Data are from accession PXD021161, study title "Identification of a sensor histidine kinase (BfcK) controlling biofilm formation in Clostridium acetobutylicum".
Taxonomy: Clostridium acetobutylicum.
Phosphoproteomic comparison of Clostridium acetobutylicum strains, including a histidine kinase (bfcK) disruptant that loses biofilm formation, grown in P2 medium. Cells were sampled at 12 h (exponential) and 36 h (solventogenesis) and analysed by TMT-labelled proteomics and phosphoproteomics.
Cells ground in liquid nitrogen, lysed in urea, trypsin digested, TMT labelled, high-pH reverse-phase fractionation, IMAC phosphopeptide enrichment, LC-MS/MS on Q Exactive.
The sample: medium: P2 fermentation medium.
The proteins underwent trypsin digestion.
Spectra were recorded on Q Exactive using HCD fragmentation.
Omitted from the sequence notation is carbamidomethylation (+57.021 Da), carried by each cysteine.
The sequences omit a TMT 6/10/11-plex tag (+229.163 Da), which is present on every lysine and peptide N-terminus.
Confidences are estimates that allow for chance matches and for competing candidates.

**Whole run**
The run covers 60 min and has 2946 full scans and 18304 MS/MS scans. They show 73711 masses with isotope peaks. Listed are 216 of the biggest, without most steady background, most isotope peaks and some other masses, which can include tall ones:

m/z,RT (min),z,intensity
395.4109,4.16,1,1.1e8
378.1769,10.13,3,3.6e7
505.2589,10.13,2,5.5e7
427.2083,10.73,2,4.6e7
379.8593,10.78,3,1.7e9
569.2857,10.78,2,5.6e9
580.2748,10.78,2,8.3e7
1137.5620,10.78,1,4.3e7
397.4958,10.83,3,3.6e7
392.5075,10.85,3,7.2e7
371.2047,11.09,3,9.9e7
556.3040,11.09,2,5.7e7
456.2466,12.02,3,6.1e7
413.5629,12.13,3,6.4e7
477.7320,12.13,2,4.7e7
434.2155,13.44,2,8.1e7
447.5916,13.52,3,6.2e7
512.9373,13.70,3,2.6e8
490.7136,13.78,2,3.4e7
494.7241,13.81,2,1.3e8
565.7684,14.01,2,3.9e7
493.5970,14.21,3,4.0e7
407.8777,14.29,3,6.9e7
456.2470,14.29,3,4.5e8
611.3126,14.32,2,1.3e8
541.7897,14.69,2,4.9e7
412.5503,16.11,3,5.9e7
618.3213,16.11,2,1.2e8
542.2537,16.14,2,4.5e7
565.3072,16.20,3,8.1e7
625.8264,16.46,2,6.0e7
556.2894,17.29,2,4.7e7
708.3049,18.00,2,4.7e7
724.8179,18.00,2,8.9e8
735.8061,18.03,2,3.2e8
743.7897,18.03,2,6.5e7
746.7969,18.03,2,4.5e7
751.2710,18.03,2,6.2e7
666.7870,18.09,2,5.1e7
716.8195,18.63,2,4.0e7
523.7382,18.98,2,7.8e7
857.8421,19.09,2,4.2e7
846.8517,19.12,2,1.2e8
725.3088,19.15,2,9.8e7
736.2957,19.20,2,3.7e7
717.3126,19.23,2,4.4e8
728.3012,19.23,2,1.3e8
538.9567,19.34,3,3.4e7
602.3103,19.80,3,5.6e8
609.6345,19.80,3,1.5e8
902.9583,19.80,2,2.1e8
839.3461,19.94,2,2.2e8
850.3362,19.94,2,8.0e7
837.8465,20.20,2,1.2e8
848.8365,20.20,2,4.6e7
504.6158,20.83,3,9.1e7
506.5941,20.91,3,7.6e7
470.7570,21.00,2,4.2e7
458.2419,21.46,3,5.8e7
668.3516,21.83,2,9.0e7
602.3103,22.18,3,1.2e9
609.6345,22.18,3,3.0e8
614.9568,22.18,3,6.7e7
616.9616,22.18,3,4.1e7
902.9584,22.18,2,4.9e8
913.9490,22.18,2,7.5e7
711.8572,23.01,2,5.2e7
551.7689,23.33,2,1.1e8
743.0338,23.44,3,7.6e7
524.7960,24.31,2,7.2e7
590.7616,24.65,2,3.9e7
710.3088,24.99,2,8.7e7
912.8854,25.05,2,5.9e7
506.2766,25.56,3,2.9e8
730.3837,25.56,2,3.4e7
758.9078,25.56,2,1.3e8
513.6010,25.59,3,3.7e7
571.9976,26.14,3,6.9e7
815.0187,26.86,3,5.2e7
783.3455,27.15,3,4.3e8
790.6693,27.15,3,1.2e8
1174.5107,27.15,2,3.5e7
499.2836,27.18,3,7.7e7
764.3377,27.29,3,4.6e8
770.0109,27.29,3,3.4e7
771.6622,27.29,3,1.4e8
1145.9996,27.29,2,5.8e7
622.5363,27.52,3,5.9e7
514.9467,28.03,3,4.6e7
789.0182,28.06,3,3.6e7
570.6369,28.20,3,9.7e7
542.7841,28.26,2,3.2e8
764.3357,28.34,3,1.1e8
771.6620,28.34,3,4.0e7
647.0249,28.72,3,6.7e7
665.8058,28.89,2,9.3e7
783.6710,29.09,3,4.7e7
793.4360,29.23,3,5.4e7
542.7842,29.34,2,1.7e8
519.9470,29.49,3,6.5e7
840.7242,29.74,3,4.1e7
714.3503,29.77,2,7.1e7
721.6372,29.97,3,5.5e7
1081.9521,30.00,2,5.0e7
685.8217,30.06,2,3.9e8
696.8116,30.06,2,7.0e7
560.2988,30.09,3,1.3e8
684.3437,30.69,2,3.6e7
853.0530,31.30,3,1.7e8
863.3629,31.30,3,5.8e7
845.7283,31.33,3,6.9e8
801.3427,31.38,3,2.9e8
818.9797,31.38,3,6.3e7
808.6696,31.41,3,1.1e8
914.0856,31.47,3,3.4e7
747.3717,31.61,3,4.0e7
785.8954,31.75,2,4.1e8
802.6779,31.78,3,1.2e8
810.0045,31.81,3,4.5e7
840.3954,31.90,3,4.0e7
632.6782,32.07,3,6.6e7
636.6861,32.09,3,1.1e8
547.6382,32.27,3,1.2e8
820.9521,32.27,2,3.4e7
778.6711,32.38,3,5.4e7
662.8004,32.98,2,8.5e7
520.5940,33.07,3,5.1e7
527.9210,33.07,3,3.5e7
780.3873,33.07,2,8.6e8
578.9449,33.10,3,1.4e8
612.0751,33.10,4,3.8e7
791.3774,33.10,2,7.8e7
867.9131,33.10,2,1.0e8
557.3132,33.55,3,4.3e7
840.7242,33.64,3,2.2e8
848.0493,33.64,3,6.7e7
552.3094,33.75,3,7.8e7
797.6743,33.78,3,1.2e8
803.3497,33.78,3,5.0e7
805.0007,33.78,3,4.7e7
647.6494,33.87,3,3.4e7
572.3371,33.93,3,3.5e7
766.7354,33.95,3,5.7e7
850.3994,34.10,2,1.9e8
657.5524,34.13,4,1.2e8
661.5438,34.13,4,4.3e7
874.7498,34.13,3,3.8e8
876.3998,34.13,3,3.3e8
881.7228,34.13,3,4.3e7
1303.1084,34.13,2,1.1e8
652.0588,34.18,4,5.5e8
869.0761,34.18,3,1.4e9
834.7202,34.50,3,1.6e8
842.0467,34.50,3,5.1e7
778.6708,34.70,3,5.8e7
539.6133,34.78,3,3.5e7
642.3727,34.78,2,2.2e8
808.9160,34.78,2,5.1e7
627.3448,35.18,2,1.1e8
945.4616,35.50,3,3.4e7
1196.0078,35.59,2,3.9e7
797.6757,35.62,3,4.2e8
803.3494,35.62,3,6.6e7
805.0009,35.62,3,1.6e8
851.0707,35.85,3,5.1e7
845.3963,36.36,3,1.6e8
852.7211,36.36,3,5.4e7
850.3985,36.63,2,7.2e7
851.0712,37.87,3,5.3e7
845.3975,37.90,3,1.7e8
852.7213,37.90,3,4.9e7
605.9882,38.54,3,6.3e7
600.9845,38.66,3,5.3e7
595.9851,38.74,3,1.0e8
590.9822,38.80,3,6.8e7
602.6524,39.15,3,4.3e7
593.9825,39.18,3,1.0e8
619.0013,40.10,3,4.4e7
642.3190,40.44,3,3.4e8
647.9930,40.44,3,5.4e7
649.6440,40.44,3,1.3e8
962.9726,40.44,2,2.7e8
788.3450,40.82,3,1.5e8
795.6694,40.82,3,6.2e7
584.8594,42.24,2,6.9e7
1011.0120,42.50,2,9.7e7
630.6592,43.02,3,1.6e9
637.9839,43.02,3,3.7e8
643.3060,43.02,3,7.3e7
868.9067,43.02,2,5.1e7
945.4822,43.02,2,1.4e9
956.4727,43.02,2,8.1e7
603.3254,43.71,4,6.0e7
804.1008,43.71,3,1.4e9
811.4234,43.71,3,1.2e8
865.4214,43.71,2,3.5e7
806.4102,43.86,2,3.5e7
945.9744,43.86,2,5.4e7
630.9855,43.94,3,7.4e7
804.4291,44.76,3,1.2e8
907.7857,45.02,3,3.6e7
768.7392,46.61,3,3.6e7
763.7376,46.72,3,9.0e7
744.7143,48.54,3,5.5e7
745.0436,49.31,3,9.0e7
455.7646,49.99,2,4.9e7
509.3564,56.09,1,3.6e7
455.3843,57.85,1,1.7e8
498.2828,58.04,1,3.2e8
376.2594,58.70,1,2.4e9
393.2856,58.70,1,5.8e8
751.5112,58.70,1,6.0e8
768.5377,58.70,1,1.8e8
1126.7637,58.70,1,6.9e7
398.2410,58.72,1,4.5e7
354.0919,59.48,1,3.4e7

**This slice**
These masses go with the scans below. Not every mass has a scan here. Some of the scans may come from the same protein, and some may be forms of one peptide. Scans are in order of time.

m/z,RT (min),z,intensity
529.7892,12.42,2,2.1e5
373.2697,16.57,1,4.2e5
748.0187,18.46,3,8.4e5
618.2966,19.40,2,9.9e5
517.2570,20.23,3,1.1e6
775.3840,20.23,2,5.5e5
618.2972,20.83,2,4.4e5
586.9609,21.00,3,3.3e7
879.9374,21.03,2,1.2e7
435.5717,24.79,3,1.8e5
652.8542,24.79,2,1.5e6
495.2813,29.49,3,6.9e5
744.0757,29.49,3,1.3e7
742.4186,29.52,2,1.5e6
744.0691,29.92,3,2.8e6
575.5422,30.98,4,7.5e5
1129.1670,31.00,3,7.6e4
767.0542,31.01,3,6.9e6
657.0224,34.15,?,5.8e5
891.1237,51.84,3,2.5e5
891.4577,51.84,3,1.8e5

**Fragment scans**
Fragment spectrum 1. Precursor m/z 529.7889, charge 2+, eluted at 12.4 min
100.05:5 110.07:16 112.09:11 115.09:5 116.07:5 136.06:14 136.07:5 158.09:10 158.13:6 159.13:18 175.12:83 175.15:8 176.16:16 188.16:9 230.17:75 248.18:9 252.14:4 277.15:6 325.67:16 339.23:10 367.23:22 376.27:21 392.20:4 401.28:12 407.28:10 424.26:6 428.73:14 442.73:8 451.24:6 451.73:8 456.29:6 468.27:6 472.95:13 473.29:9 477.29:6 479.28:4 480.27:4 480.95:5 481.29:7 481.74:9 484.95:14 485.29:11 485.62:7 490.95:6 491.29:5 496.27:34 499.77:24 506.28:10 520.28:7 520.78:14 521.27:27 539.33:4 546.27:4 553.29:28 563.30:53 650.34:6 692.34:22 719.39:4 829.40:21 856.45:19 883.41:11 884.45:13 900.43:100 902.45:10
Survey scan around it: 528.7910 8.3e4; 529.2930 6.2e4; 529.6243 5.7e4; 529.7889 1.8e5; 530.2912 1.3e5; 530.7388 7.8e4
Potential peptides:
#1 HEGPPHR (medium, 65%)
#2 something unlisted (very low, 35%)
From: Ribonuclease 3 (rnc, Q97IA4), if the peptide is right
Ions assigned: 175.12 is y1 +R, 506.28 is y4 +PPH, 563.30 is y5 +G, 692.34 is y6 +E, 367.23 is b1 +H, 496.27 is b2 +E, 553.29 is b3 +G, 650.34 is b4 +P, 325.67 is b4²⁺, 884.45 is b6 +PH, 442.73 is b6²⁺, 158.09 is y1-NH3, 392.20 is y3-NH3, 546.27 is y5-NH3, 339.23 is a1, 468.27 is a2, 856.45 is a6, 520.78 is precursor-H2O²⁺, 521.27 is precursor-NH3²⁺, 110.07 is immonium H, 112.09 is immonium R-NH3, 230.17 is cleaved tag

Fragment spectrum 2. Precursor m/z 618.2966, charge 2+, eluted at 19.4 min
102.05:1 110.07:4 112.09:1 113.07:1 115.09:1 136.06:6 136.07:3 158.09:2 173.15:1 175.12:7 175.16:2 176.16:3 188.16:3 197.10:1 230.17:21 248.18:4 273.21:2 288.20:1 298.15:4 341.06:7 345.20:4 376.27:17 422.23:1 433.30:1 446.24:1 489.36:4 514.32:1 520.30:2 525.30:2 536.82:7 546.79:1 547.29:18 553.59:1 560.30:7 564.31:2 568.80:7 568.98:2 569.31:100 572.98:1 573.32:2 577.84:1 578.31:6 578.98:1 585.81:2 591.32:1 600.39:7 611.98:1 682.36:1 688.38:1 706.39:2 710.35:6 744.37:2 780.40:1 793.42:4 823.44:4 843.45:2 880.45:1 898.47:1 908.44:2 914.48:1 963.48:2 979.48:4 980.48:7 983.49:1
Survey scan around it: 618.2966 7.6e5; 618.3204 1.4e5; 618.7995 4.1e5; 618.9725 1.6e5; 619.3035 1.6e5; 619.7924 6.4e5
Potential peptides:
#1 DTTYIGT(+79.97)R (high, 99%)
From: non-specific serine/threonine protein kinase (CA_C0404, Q97LZ6)
Ions assigned: 175.12 is y1 +R, 345.20 is b1 +D, 446.24 is b2 +T, 547.29 is b3 +T, 710.35 is b4 +Y, 823.44 is b5 +I, 880.45 is b6 +G, 158.09 is y1-NH3, 591.32 is y5-H3PO4, 793.42 is y7-H3PO4, 682.36 is a4, 569.31 is precursor-H3PO4²⁺, 112.09 is immonium R-NH3, 136.07 is immonium Y, 230.17 is cleaved tag

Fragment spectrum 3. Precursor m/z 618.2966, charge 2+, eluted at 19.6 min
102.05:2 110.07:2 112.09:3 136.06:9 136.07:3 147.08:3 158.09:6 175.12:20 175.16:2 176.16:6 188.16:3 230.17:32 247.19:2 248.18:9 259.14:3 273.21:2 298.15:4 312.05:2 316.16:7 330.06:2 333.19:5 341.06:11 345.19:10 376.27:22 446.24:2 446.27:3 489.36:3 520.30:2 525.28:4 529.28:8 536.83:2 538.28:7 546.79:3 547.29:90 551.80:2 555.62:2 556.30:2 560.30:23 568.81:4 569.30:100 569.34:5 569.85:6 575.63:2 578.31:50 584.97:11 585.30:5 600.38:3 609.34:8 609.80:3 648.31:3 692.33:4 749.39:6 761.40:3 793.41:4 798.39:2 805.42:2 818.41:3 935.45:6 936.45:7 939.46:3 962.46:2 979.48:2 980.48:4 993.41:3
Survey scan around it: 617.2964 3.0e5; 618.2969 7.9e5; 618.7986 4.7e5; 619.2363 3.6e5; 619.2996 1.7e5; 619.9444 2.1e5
Same precursor as scan 2 and at about the same time. A modification may sit on another residue here, which would move the fragments between the two sites. The peaks in common include scan 2's b1, b2 and y1.
Potential peptides:
#1 DTT(+79.97)YIGTR (medium, 80%)
#2 DT(+79.97)TYIGTR (very low, 5%)
#3 something unlisted (very low, 15%)
Positional isomers that this scan does not fully resolve.
From: non-specific serine/threonine protein kinase (CA_C0404, Q97LZ6)
Ions assigned for the leading candidate: 175.12 is y1 +R, 333.19 is y3 +GT, 446.27 is y4 +I, 609.34 is y5 +Y, 345.19 is b1 +D, 446.24 is b2 +T, 158.09 is y1-NH3, 259.14 is y2-NH3, 316.16 is y3-NH3, 793.41 is y7-H3PO4, 529.28 is b3-H3PO4, 692.33 is b4-H3PO4, 805.42 is b5-H3PO4, 569.30 is precursor-H3PO4²⁺, 112.09 is immonium R-NH3, 136.07 is immonium Y, 230.17 is cleaved tag

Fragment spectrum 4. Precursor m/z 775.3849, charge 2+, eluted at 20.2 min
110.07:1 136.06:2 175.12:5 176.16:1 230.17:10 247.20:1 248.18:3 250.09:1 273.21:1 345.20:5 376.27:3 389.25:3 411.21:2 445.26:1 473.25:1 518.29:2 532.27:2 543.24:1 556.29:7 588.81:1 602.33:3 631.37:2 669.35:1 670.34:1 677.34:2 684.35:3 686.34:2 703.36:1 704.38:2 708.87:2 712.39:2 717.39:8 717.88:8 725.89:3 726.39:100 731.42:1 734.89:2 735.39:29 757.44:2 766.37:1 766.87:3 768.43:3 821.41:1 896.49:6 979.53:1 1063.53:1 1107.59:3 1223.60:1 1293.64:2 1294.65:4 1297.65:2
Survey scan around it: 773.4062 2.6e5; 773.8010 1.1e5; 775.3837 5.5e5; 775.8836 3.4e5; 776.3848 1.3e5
Potential peptides:
#1 DQT(+79.97)QHIELTR (high, 99%)
From: Tryptophan--tRNA ligase (trpS, Q97LD6)
Ions assigned: 175.12 is y1 +R, 389.25 is y3 +LT, 518.29 is y4 +E, 631.37 is y5 +I, 768.43 is y6 +H, 896.49 is y7 +Q, 345.20 is b1 +D, 473.25 is b2 +Q, 979.53 is y8-H3PO4, 1107.59 is y9-H3PO4, 556.29 is b3-H3PO4, 684.35 is b4-H3PO4, 821.41 is b5-H3PO4, 411.21 is b5-H3PO4²⁺, 1063.53 is b7-H3PO4, 532.27 is b7-H3PO4²⁺, 588.81 is b8-H3PO4²⁺, 445.26 is a2, 726.39 is precursor-H3PO4²⁺, 766.37 is precursor-H2O²⁺, 110.07 is immonium H, 230.17 is cleaved tag

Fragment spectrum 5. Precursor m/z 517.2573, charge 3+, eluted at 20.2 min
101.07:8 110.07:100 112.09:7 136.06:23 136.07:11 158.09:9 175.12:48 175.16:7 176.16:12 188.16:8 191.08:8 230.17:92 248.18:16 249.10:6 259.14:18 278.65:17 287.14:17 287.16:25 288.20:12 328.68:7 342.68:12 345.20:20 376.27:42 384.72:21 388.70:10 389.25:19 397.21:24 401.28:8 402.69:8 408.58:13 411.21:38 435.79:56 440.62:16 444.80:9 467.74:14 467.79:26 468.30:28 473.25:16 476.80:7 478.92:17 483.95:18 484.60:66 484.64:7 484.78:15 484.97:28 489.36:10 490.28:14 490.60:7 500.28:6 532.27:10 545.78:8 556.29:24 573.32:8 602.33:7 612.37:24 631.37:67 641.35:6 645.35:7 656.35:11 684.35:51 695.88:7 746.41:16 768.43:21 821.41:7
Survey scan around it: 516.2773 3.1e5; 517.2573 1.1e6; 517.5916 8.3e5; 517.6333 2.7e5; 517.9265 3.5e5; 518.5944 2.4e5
The same neutral mass as scan 4, at another charge and at about the same time. Recurring here: scan 4's b1, b2, y1, y3, y5 and y6.
Potential peptides:
#1 DQT(+79.97)QHIELTR (high, 99%)
From: Tryptophan--tRNA ligase (trpS, Q97LD6)
Ions assigned: 175.12 is y1 +R, 389.25 is y3 +LT, 631.37 is y5 +IE, 768.43 is y6 +H, 384.72 is y6²⁺, 345.20 is b1 +D, 473.25 is b2 +Q, 158.09 is y1-NH3, 500.28 is y4-H2O, 556.29 is b3-H3PO4, 684.35 is b4-H3PO4, 821.41 is b5-H3PO4, 411.21 is b5-H3PO4²⁺, 532.27 is b7-H3PO4²⁺, 484.60 is precursor-H3PO4³⁺, 101.07 is immonium Q, 110.07 is immonium H, 112.09 is immonium R-NH3, 230.17 is cleaved tag

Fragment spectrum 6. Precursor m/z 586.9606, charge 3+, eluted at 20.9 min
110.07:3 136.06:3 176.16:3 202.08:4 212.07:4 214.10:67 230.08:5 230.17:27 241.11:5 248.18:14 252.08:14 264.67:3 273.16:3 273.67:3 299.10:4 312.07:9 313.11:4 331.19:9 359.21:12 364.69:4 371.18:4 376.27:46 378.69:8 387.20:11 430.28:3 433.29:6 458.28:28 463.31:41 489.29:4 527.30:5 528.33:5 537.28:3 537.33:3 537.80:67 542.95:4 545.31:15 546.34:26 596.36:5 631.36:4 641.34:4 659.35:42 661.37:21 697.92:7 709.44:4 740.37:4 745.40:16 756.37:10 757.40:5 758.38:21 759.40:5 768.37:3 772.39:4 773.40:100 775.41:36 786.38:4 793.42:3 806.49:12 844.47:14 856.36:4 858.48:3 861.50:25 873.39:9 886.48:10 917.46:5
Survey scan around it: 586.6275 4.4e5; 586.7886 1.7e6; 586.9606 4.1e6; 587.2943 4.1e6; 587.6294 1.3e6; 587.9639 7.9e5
Potential peptides:
#1 EVSNNINDT(+79.97)SK (high, 99%)
From: non-specific serine/threonine protein kinase (CA_C0404, Q97LZ6)
Ions assigned: 376.27 is y1 +K, 463.31 is y2 +S, 873.39 is y5 +NDT(+79.97), 359.21 is b1 +E, 458.28 is b2 +V, 545.31 is b3 +S, 659.35 is b4 +N, 773.40 is b5 +N, 886.48 is b6 +I, 546.34 is y3-H3PO4, 273.67 is y3-H3PO4²⁺, 661.37 is y4-H3PO4, 331.19 is y4-H3PO4²⁺, 775.41 is y5-H3PO4, 856.36 is y5-NH3, 527.30 is b3-H2O, 641.34 is b4-H2O, 756.37 is b5-NH3, 430.28 is a2, 631.36 is a4, 745.40 is a5, 858.48 is a6, 202.08 is SN internal, 230.08 is ND internal, 230.17 is cleaved tag

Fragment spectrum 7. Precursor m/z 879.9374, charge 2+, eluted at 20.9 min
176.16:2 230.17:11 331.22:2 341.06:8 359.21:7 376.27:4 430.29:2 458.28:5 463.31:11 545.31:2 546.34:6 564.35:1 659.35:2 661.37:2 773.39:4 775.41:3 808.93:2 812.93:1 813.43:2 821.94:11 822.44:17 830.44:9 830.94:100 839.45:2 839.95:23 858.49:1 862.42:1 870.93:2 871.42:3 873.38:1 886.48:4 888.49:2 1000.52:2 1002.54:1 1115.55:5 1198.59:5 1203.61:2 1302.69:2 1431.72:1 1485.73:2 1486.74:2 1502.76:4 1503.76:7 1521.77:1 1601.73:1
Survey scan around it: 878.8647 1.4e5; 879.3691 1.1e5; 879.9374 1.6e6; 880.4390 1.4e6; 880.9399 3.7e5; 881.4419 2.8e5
The same neutral mass as scan 6, at another charge and at about the same time. Shared peaks include that scan's b2, b3, b4, b5, b6, y1, y2 and y5.
Potential peptides:
#1 EVSNNINDT(+79.97)SK (high, 98%)
From: non-specific serine/threonine protein kinase (CA_C0404, Q97LZ6)
Ions assigned: 376.27 is y1 +K, 463.31 is y2 +S, 873.38 is y5 +NDT(+79.97), 359.21 is b1 +E, 458.28 is b2 +V, 545.31 is b3 +S, 659.35 is b4 +N, 773.39 is b5 +N, 886.48 is b6 +I, 1000.52 is b7 +N, 1115.55 is b8 +D, 546.34 is y3-H3PO4, 661.37 is y4-H3PO4, 775.41 is y5-H3PO4, 888.49 is y6-H3PO4, 1002.54 is y7-H3PO4, 1203.61 is y9-H3PO4, 1302.69 is y10-H3PO4, 1198.59 is b9-H3PO4, 331.22 is a1, 430.29 is a2, 858.49 is a6, 830.94 is precursor-H3PO4²⁺, 870.93 is precursor-H2O²⁺, 871.42 is precursor-NH3²⁺, 230.17 is cleaved tag

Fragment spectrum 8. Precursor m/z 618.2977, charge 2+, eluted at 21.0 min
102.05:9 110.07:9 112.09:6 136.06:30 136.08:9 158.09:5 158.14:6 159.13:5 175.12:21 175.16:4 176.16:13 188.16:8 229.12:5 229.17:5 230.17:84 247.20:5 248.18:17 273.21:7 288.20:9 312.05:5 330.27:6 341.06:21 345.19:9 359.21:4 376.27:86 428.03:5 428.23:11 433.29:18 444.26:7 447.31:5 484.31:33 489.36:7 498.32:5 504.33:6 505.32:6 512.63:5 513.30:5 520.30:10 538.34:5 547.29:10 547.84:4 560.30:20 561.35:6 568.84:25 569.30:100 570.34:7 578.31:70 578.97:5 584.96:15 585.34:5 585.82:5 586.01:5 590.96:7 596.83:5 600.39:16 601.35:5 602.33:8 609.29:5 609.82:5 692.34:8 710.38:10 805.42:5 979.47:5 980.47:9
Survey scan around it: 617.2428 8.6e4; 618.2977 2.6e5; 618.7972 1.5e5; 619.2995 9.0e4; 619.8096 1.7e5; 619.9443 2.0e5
Potential peptides:
#1 DT(+79.97)TYIGTR (fairly high, 95%)
From: non-specific serine/threonine protein kinase (CA_C0404, Q97LZ6)
Ions assigned: 175.12 is y1 +R, 710.38 is y6, 345.19 is b1 +D, 158.09 is y1-NH3, 428.23 is b2-H3PO4, 692.34 is b4-H3PO4, 805.42 is b5-H3PO4, 569.30 is precursor-H3PO4²⁺, 609.29 is precursor-H2O²⁺, 112.09 is immonium R-NH3, 136.08 is immonium Y, 230.17 is cleaved tag

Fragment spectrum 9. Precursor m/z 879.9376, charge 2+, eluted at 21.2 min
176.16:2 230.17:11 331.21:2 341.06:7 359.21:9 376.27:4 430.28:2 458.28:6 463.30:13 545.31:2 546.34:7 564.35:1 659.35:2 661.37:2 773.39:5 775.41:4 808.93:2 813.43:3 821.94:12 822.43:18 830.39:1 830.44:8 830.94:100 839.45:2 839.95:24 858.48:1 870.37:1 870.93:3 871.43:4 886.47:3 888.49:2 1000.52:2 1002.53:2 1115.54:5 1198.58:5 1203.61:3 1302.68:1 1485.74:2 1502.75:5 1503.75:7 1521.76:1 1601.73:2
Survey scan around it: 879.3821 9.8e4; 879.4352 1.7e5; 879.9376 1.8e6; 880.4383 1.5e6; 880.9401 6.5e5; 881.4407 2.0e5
Same precursor as scan 7 and at about the same time. The peaks in common include scan 7's b3, b4, b5, b6, b7, b8, y1 and y2.
Potential peptides:
#1 EVSNNINDT(+79.97)SK (high, 99%)
From: non-specific serine/threonine protein kinase (CA_C0404, Q97LZ6)
Ions assigned: 376.27 is y1 +K, 463.30 is y2 +S, 359.21 is b1 +E, 458.28 is b2 +V, 545.31 is b3 +S, 659.35 is b4 +N, 773.39 is b5 +N, 886.47 is b6 +I, 1000.52 is b7 +N, 1115.54 is b8 +D, 546.34 is y3-H3PO4, 661.37 is y4-H3PO4, 775.41 is y5-H3PO4, 888.49 is y6-H3PO4, 1002.53 is y7-H3PO4, 1203.61 is y9-H3PO4, 1302.68 is y10-H3PO4, 1198.58 is b9-H3PO4, 331.21 is a1, 430.28 is a2, 858.48 is a6, 830.94 is precursor-H3PO4²⁺, 870.93 is precursor-H2O²⁺, 230.17 is cleaved tag

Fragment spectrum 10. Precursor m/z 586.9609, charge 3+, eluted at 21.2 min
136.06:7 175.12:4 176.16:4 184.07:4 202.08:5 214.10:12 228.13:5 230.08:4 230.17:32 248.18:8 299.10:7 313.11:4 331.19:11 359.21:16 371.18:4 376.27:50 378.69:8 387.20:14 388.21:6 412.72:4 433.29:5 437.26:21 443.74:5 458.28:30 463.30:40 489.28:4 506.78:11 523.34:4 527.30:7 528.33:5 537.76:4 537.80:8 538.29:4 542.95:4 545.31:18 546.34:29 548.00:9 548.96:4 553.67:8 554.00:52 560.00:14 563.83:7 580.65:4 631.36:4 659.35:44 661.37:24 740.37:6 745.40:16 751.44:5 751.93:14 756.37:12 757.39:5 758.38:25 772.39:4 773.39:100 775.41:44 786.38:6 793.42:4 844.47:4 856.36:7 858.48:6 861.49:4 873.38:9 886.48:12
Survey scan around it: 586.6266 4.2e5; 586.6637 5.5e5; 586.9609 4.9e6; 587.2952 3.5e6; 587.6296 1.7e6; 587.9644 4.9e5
The same neutral mass as scan 9, in a different charge state and at about the same time. Recurring here: scan 9's b1, b2, b3, b4, b5, b6, y1 and y2.
Potential peptides:
#1 EVSNNINDT(+79.97)SK (high, 99%)
From: non-specific serine/threonine protein kinase (CA_C0404, Q97LZ6)
Ions assigned: 376.27 is y1 +K, 463.30 is y2 +S, 873.38 is y5 +NDT(+79.97), 359.21 is b1 +E, 458.28 is b2 +V, 545.31 is b3 +S, 659.35 is b4 +N, 773.39 is b5 +N, 886.48 is b6 +I, 546.34 is y3-H3PO4, 661.37 is y4-H3PO4, 331.19 is y4-H3PO4²⁺, 775.41 is y5-H3PO4, 856.36 is y5-NH3, 388.21 is y5-H3PO4²⁺, 527.30 is b3-H2O, 756.37 is b5-NH3, 631.36 is a4, 745.40 is a5, 858.48 is a6, 184.07 is SN-H2O internal, 202.08 is SN internal, 228.13 is NI internal, 230.08 is ND internal, 230.17 is cleaved tag

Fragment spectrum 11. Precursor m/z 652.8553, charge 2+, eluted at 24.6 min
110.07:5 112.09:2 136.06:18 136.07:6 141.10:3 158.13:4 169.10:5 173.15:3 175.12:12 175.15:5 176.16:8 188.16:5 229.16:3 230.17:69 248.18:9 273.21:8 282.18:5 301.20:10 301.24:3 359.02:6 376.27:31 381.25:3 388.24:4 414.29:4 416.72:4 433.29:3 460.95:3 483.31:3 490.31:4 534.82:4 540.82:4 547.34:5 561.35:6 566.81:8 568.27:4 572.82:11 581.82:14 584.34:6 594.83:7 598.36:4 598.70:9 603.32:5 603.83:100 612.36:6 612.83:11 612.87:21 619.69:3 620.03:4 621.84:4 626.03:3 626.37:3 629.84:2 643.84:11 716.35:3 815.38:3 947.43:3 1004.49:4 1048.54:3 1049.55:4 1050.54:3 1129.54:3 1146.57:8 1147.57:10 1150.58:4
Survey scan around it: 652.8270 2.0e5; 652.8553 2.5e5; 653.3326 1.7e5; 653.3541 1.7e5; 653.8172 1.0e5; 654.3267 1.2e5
Potential peptides:
#1 ASY(+79.97)IANK (high, 98%)
From: Tryptophan--tRNA ligase (trpS, Q97LD6)
Ions assigned: 376.27 is y1 +K, 490.31 is y2 +N, 561.35 is y3 +A, 1004.49 is y6 +SY(+79.97)I, 301.20 is b1 +A, 388.24 is b2 +S, 815.38 is b5 +Y(+79.97)IA, 273.21 is a1, 643.84 is precursor-H2O²⁺, 136.07 is immonium Y, 230.17 is cleaved tag

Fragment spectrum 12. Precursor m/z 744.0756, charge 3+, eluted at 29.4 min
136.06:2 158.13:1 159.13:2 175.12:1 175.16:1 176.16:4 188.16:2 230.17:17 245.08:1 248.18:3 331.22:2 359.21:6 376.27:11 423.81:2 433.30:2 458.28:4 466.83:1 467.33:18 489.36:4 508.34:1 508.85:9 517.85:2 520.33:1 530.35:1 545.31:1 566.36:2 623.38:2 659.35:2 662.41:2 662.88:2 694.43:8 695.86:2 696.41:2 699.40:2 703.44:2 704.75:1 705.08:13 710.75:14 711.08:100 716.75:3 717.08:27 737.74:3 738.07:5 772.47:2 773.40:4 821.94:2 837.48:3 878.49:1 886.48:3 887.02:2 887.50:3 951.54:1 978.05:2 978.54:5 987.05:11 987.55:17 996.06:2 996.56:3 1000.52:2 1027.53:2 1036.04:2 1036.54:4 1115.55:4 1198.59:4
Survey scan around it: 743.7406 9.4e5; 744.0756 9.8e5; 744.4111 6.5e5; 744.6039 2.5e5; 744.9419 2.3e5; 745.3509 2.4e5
Potential peptides:
#1 EVSNNINDT(+79.97)SKLK at M+1 (fairly high, 95%)
#2 EVSNNINDTS(+79.97)KLK at M+1 (very low, 5%)
Positional isomers that this scan does not fully resolve.
From: non-specific serine/threonine protein kinase (CA_C0404, Q97LZ6)
Ions assigned for the leading candidate: 376.27 is y1 +K, 489.36 is y2 +L, 423.81 is y3²⁺ +K, 467.33 is y4²⁺ +S, 359.21 is b1 +E, 458.28 is b2 +V, 545.31 is b3 +S, 659.35 is b4 +N, 773.40 is b5 +N, 886.48 is b6 +I, 1000.52 is b7 +N, 1115.55 is b8 +D, 508.85 is y5-H3PO4²⁺, 566.36 is y6-H3PO4²⁺, 623.38 is y7-H3PO4²⁺, 837.48 is y11-H3PO4²⁺, 887.02 is y12-H3PO4²⁺, 1198.59 is b9-H3PO4, 821.94 is b11-H3PO4²⁺, 878.49 is b12-H3PO4²⁺, 331.22 is a1, 711.08 is precursor-H3PO4³⁺, 737.74 is precursor-H2O³⁺, 738.07 is precursor-NH3³⁺, 230.17 is cleaved tag

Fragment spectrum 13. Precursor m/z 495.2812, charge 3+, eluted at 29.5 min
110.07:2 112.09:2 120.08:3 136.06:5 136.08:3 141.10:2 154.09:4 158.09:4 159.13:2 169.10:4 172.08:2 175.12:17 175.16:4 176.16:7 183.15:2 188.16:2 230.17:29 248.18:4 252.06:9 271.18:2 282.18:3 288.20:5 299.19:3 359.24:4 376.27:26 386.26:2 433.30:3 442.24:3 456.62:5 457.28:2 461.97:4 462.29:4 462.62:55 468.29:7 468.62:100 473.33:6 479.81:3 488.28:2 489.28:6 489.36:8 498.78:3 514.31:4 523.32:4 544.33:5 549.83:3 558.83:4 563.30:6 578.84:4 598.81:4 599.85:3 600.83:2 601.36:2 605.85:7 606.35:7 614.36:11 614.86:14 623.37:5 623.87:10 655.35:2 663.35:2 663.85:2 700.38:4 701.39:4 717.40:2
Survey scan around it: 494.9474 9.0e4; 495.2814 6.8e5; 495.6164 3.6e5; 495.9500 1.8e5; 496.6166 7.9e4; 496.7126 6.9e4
Potential peptides:
#1 S(+79.97)EKIEALR (high, 99%)
From: DUF8042 domain-containing protein (CA_C2201, Q97H13)
Ions assigned: 175.12 is y1 +R, 288.20 is y2 +L, 359.24 is y3 +A, 488.28 is y4 +E, 601.36 is y5 +I, 479.81 is y6²⁺ +K, 544.33 is y7²⁺ +E, 442.24 is b3²⁺ +S(+79.97)EK, 498.78 is b4²⁺ +I, 563.30 is b5²⁺ +E, 598.81 is b6²⁺ +A, 158.09 is y1-NH3, 271.18 is y2-NH3, 514.31 is b5-H3PO4²⁺, 549.83 is b6-H3PO4²⁺, 462.62 is precursor-H3PO4³⁺, 489.28 is precursor-H2O³⁺, 112.09 is immonium R-NH3, 230.17 is cleaved tag

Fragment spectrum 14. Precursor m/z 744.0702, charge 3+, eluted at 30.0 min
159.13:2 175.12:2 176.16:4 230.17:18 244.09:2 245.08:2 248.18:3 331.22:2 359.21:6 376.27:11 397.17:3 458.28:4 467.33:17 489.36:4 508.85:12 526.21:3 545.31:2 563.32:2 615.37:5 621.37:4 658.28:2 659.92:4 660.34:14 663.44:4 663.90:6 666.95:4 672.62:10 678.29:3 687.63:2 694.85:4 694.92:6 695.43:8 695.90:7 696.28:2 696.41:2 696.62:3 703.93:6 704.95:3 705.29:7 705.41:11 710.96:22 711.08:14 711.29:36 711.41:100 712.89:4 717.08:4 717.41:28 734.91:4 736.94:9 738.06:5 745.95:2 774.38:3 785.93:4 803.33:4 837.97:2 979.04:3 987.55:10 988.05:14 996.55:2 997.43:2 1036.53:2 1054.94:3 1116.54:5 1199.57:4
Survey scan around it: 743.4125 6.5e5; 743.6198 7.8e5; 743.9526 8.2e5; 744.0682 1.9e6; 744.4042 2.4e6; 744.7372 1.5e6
Compared with scan 10, the neutral mass is about 471.33 Da heavier. Shared peaks include that scan's b1, b2, b3 and y1.
Potential peptides:
#1 EVSN(+0.98)NINDT(+79.97)SKLK (medium, 75%)
#2 something unlisted (very low, 25%)
From: non-specific serine/threonine protein kinase (CA_C0404, Q97LZ6), if the peptide is right
Ions assigned: 376.27 is y1 +K, 489.36 is y2 +L, 467.33 is y4²⁺ +SK, 785.93 is y9²⁺, 359.21 is b1 +E, 458.28 is b2 +V, 545.31 is b3 +S, 660.34 is b4 +N(+0.98), 774.38 is b5 +N, 1116.54 is b8 +IND, 508.85 is y5-H3PO4²⁺, 736.94 is y9-H3PO4²⁺, 837.97 is y11-H3PO4²⁺, 1199.57 is b9-H3PO4, 331.22 is a1, 711.41 is precursor-H3PO4³⁺, 738.06 is precursor-H2O³⁺, 230.17 is cleaved tag

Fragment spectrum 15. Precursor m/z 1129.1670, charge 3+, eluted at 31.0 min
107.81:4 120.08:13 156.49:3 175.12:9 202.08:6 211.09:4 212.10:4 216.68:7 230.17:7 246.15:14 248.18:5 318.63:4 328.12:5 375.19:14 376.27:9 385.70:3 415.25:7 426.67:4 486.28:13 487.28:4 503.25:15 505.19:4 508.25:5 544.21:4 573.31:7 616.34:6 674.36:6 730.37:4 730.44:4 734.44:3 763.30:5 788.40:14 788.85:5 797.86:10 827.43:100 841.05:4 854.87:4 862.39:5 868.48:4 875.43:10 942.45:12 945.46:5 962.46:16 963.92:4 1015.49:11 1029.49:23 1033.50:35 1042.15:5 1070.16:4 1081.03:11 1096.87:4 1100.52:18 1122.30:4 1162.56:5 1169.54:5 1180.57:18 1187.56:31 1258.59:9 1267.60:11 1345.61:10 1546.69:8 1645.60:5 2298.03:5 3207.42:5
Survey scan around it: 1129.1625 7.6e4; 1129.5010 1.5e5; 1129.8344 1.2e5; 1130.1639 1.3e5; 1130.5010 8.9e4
Potential peptides:
#1 NAASTNSSAFSGS(+79.97)NSFSNSASASDPNLQEAR (low, 55%)
#2 NAASTNSSAFSGSNS(+79.97)FSNSASASDPNLQEAR (low, 40%)
Positional isomers that this scan does not fully resolve.
From: Uncharacterized protein (CA_C3357, Q97DW3)
Ions assigned for the leading candidate: 175.12 is y1 +R, 246.15 is y2 +A, 375.19 is y3 +E, 503.25 is y4 +Q, 616.34 is y5 +L, 730.37 is y6 +N, 827.43 is y7 +P, 942.45 is y8 +D, 1029.49 is y9 +S, 1100.52 is y10 +A, 1187.56 is y11 +S, 1258.59 is y12 +A, 1345.61 is y13 +S, 1546.69 is y15 +SN, 415.25 is b2 +NA, 486.28 is b3 +A, 573.31 is b4 +S, 674.36 is b5 +T, 788.40 is b6 +N, 875.43 is b7 +S, 962.46 is b8 +S, 1033.50 is b9 +A, 1180.57 is b10 +F, 1267.60 is b11 +S, 1169.54 is y11-H2O, 1015.49 is b9-H2O, 1162.56 is b10-H2O, 202.08 is NS internal, 212.10 is PN internal, 120.08 is immonium F, 230.17 is cleaved tag

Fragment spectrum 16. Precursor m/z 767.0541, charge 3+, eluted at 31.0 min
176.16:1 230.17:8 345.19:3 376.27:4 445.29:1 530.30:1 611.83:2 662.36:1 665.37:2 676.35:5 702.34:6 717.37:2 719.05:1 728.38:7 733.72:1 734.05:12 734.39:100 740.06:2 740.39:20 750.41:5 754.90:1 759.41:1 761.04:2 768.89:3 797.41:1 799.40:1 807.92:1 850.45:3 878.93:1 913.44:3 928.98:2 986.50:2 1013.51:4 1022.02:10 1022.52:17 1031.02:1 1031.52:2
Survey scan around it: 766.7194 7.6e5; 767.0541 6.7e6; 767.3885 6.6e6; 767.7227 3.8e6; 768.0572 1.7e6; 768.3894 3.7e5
Potential peptides:
#1 DIEDKYEGQGYS(+79.97)K (high, 99%)
From: Tryptophan--tRNA ligase (trpS, Q97LD6)
Ions assigned: 376.27 is y1 +K, 799.40 is y9²⁺, 345.19 is b1 +D, 702.34 is b4 +IED, 530.30 is b5²⁺ +K, 611.83 is b6²⁺ +Y, 676.35 is b7²⁺ +E, 768.89 is b9²⁺ +GQ, 797.41 is b10²⁺ +G, 878.93 is b11²⁺ +Y, 445.29 is y2-H3PO4, 665.37 is y4-H3PO4, 850.45 is y6-H3PO4, 750.41 is y9-H3PO4²⁺, 807.92 is y10-H3PO4²⁺, 928.98 is y12-H3PO4²⁺, 913.44 is b12-H3PO4²⁺, 734.39 is precursor-H3PO4³⁺, 761.04 is precursor-H2O³⁺, 230.17 is cleaved tag

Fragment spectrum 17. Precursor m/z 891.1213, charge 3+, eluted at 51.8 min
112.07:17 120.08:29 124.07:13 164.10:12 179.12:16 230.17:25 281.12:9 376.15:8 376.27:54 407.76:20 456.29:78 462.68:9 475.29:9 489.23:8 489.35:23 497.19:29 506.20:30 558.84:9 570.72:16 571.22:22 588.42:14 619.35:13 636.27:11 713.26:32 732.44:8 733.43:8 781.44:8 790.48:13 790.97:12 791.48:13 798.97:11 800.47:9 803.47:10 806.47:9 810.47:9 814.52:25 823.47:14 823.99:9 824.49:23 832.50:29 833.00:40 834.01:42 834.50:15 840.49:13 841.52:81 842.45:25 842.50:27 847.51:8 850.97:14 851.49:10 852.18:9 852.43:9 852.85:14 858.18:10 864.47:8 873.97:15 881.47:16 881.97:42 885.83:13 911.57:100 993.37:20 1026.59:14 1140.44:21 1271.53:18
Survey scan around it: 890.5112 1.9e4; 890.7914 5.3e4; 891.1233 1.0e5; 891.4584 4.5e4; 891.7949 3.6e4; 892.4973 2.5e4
Potential peptides:
#1 SS(+79.97)DNPNSFILIM(+15.99)DPPEVIK at M+1 (low, 60%)
#2 S(+79.97)SDNPNSFILIM(+15.99)DPPEVIK at M+1 (very low, 30%)
Positional isomers that this scan does not fully resolve.
From: Tryptophan--tRNA ligase (trpS, Q97LD6)
Ions assigned for the leading candidate: 376.27 is y1 +K, 489.35 is y2 +I, 588.42 is y3 +V, 814.52 is y5 +PE, 407.76 is y5²⁺, 911.57 is y6 +P, 456.29 is y6²⁺, 1026.59 is y7 +D, 713.26 is b4, 1271.53 is b9, 993.37 is b7-H2O, 1140.44 is b8-H2O, 571.22 is a3, 376.15 is IM(+15.99)D internal, 489.23 is LIM(+15.99)D internal, 120.08 is immonium F, 230.17 is cleaved tag

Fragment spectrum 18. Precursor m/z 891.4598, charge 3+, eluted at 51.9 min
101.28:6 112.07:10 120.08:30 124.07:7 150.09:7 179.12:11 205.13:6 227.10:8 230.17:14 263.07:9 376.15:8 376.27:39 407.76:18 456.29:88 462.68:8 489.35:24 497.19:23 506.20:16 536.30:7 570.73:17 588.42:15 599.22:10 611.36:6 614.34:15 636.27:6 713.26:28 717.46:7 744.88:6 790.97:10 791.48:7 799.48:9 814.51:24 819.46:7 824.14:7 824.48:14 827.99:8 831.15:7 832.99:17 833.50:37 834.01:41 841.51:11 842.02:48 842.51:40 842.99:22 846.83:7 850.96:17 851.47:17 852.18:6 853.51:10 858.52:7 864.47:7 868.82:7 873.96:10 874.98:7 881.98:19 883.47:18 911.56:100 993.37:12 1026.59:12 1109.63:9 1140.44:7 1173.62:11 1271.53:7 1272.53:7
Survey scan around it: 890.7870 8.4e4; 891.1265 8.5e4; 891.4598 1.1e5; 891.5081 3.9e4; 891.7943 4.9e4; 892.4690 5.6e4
Potential peptides:
#1 SS(+79.97)DNPNSFILIM(+15.99)DPPEVIK at M+2 (medium, 65%)
#2 S(+79.97)SDNPNSFILIM(+15.99)DPPEVIK at M+2 (very low, 35%)
Positional isomers that this scan does not fully resolve.
From: Tryptophan--tRNA ligase (trpS, Q97LD6)
Ions assigned for the leading candidate: 376.27 is y1 +K, 489.35 is y2 +I, 588.42 is y3 +V, 717.46 is y4 +E, 814.51 is y5 +P, 407.76 is y5²⁺, 911.56 is y6 +P, 456.29 is y6²⁺, 1026.59 is y7 +D, 1173.62 is y8 +M(+15.99), 599.22 is b3 +SS(+79.97)D, 713.26 is b4 +N, 1271.53 is b9, 1109.63 is y8-CH4SO, 993.37 is b7-H2O, 1140.44 is b8-H2O, 227.10 is PE internal, 263.07 is M(+15.99)D internal, 376.15 is IM(+15.99)D internal, 536.30 is PPEVI internal, 120.08 is immonium F, 230.17 is cleaved tag, 1272.53 is b9 iso1

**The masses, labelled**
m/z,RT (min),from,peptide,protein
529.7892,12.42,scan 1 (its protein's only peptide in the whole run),HEGPPHR (uncertain),"rnc, if the peptide is right (rests on one peptide)"
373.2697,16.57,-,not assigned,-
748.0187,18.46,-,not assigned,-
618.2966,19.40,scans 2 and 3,DTTYIGT(+79.97)R,non-specific serine/threonine protein kinase (Q97LZ6)
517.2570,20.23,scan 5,DQT(+79.97)QHIELTR,trpS
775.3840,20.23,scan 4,DQT(+79.97)QHIELTR,trpS
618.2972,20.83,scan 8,DT(+79.97)TYIGTR,non-specific serine/threonine protein kinase (Q97LZ6)
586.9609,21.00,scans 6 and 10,EVSNNINDT(+79.97)SK,non-specific serine/threonine protein kinase (Q97LZ6)
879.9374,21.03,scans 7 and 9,EVSNNINDT(+79.97)SK,non-specific serine/threonine protein kinase (Q97LZ6)
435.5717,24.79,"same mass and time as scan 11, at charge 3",ASY(+79.97)IANK,trpS
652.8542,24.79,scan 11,ASY(+79.97)IANK,trpS
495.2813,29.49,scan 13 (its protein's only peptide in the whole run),S(+79.97)EKIEALR,DUF8042 domain-containing protein (Q97H13) (rests on one peptide)
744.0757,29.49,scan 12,EVSNNINDT(+79.97)SKLK at M+1 (site uncertain),non-specific serine/threonine protein kinase (Q97LZ6)
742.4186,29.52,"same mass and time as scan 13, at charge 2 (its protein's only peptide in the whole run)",S(+79.97)EKIEALR,DUF8042 domain-containing protein (Q97H13) (rests on one peptide)
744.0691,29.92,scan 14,EVSN(+0.98)NINDT(+79.97)SKLK (uncertain),"non-specific serine/threonine protein kinase (Q97LZ6), if the peptide is right"
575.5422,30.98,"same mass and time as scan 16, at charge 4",DIEDKYEGQGYS(+79.97)K,trpS
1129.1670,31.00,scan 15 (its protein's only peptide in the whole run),NAASTNSSAFSGS(+79.97)NSFSNSASASDPNLQEAR (site uncertain),Uncharacterized protein (Q97DW3) (rests on one peptide)
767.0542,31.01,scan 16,DIEDKYEGQGYS(+79.97)K,trpS
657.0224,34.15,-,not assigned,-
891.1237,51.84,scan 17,SS(+79.97)DNPNSFILIM(+15.99)DPPEVIK at M+1 (site uncertain),trpS
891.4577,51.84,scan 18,SS(+79.97)DNPNSFILIM(+15.99)DPPEVIK at M+2 (site uncertain),trpS

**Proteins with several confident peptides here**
- Scans 2, 3, 6, 7, 8, 9, 10 and 12: 3 peptides of non-specific serine/threonine protein kinase (CA_C0404, Q97LZ6). These scans cover residues 59-71 and 187-194 of its 657 residues. Scan 14 may belong here too.
- Scans 4, 5, 11, 16, 17 and 18: 4 peptides of Tryptophan--tRNA ligase (trpS, Q97LD6). These scans cover residues 152-161, 202-220, 260-272 and 313-319 of its 335 residues.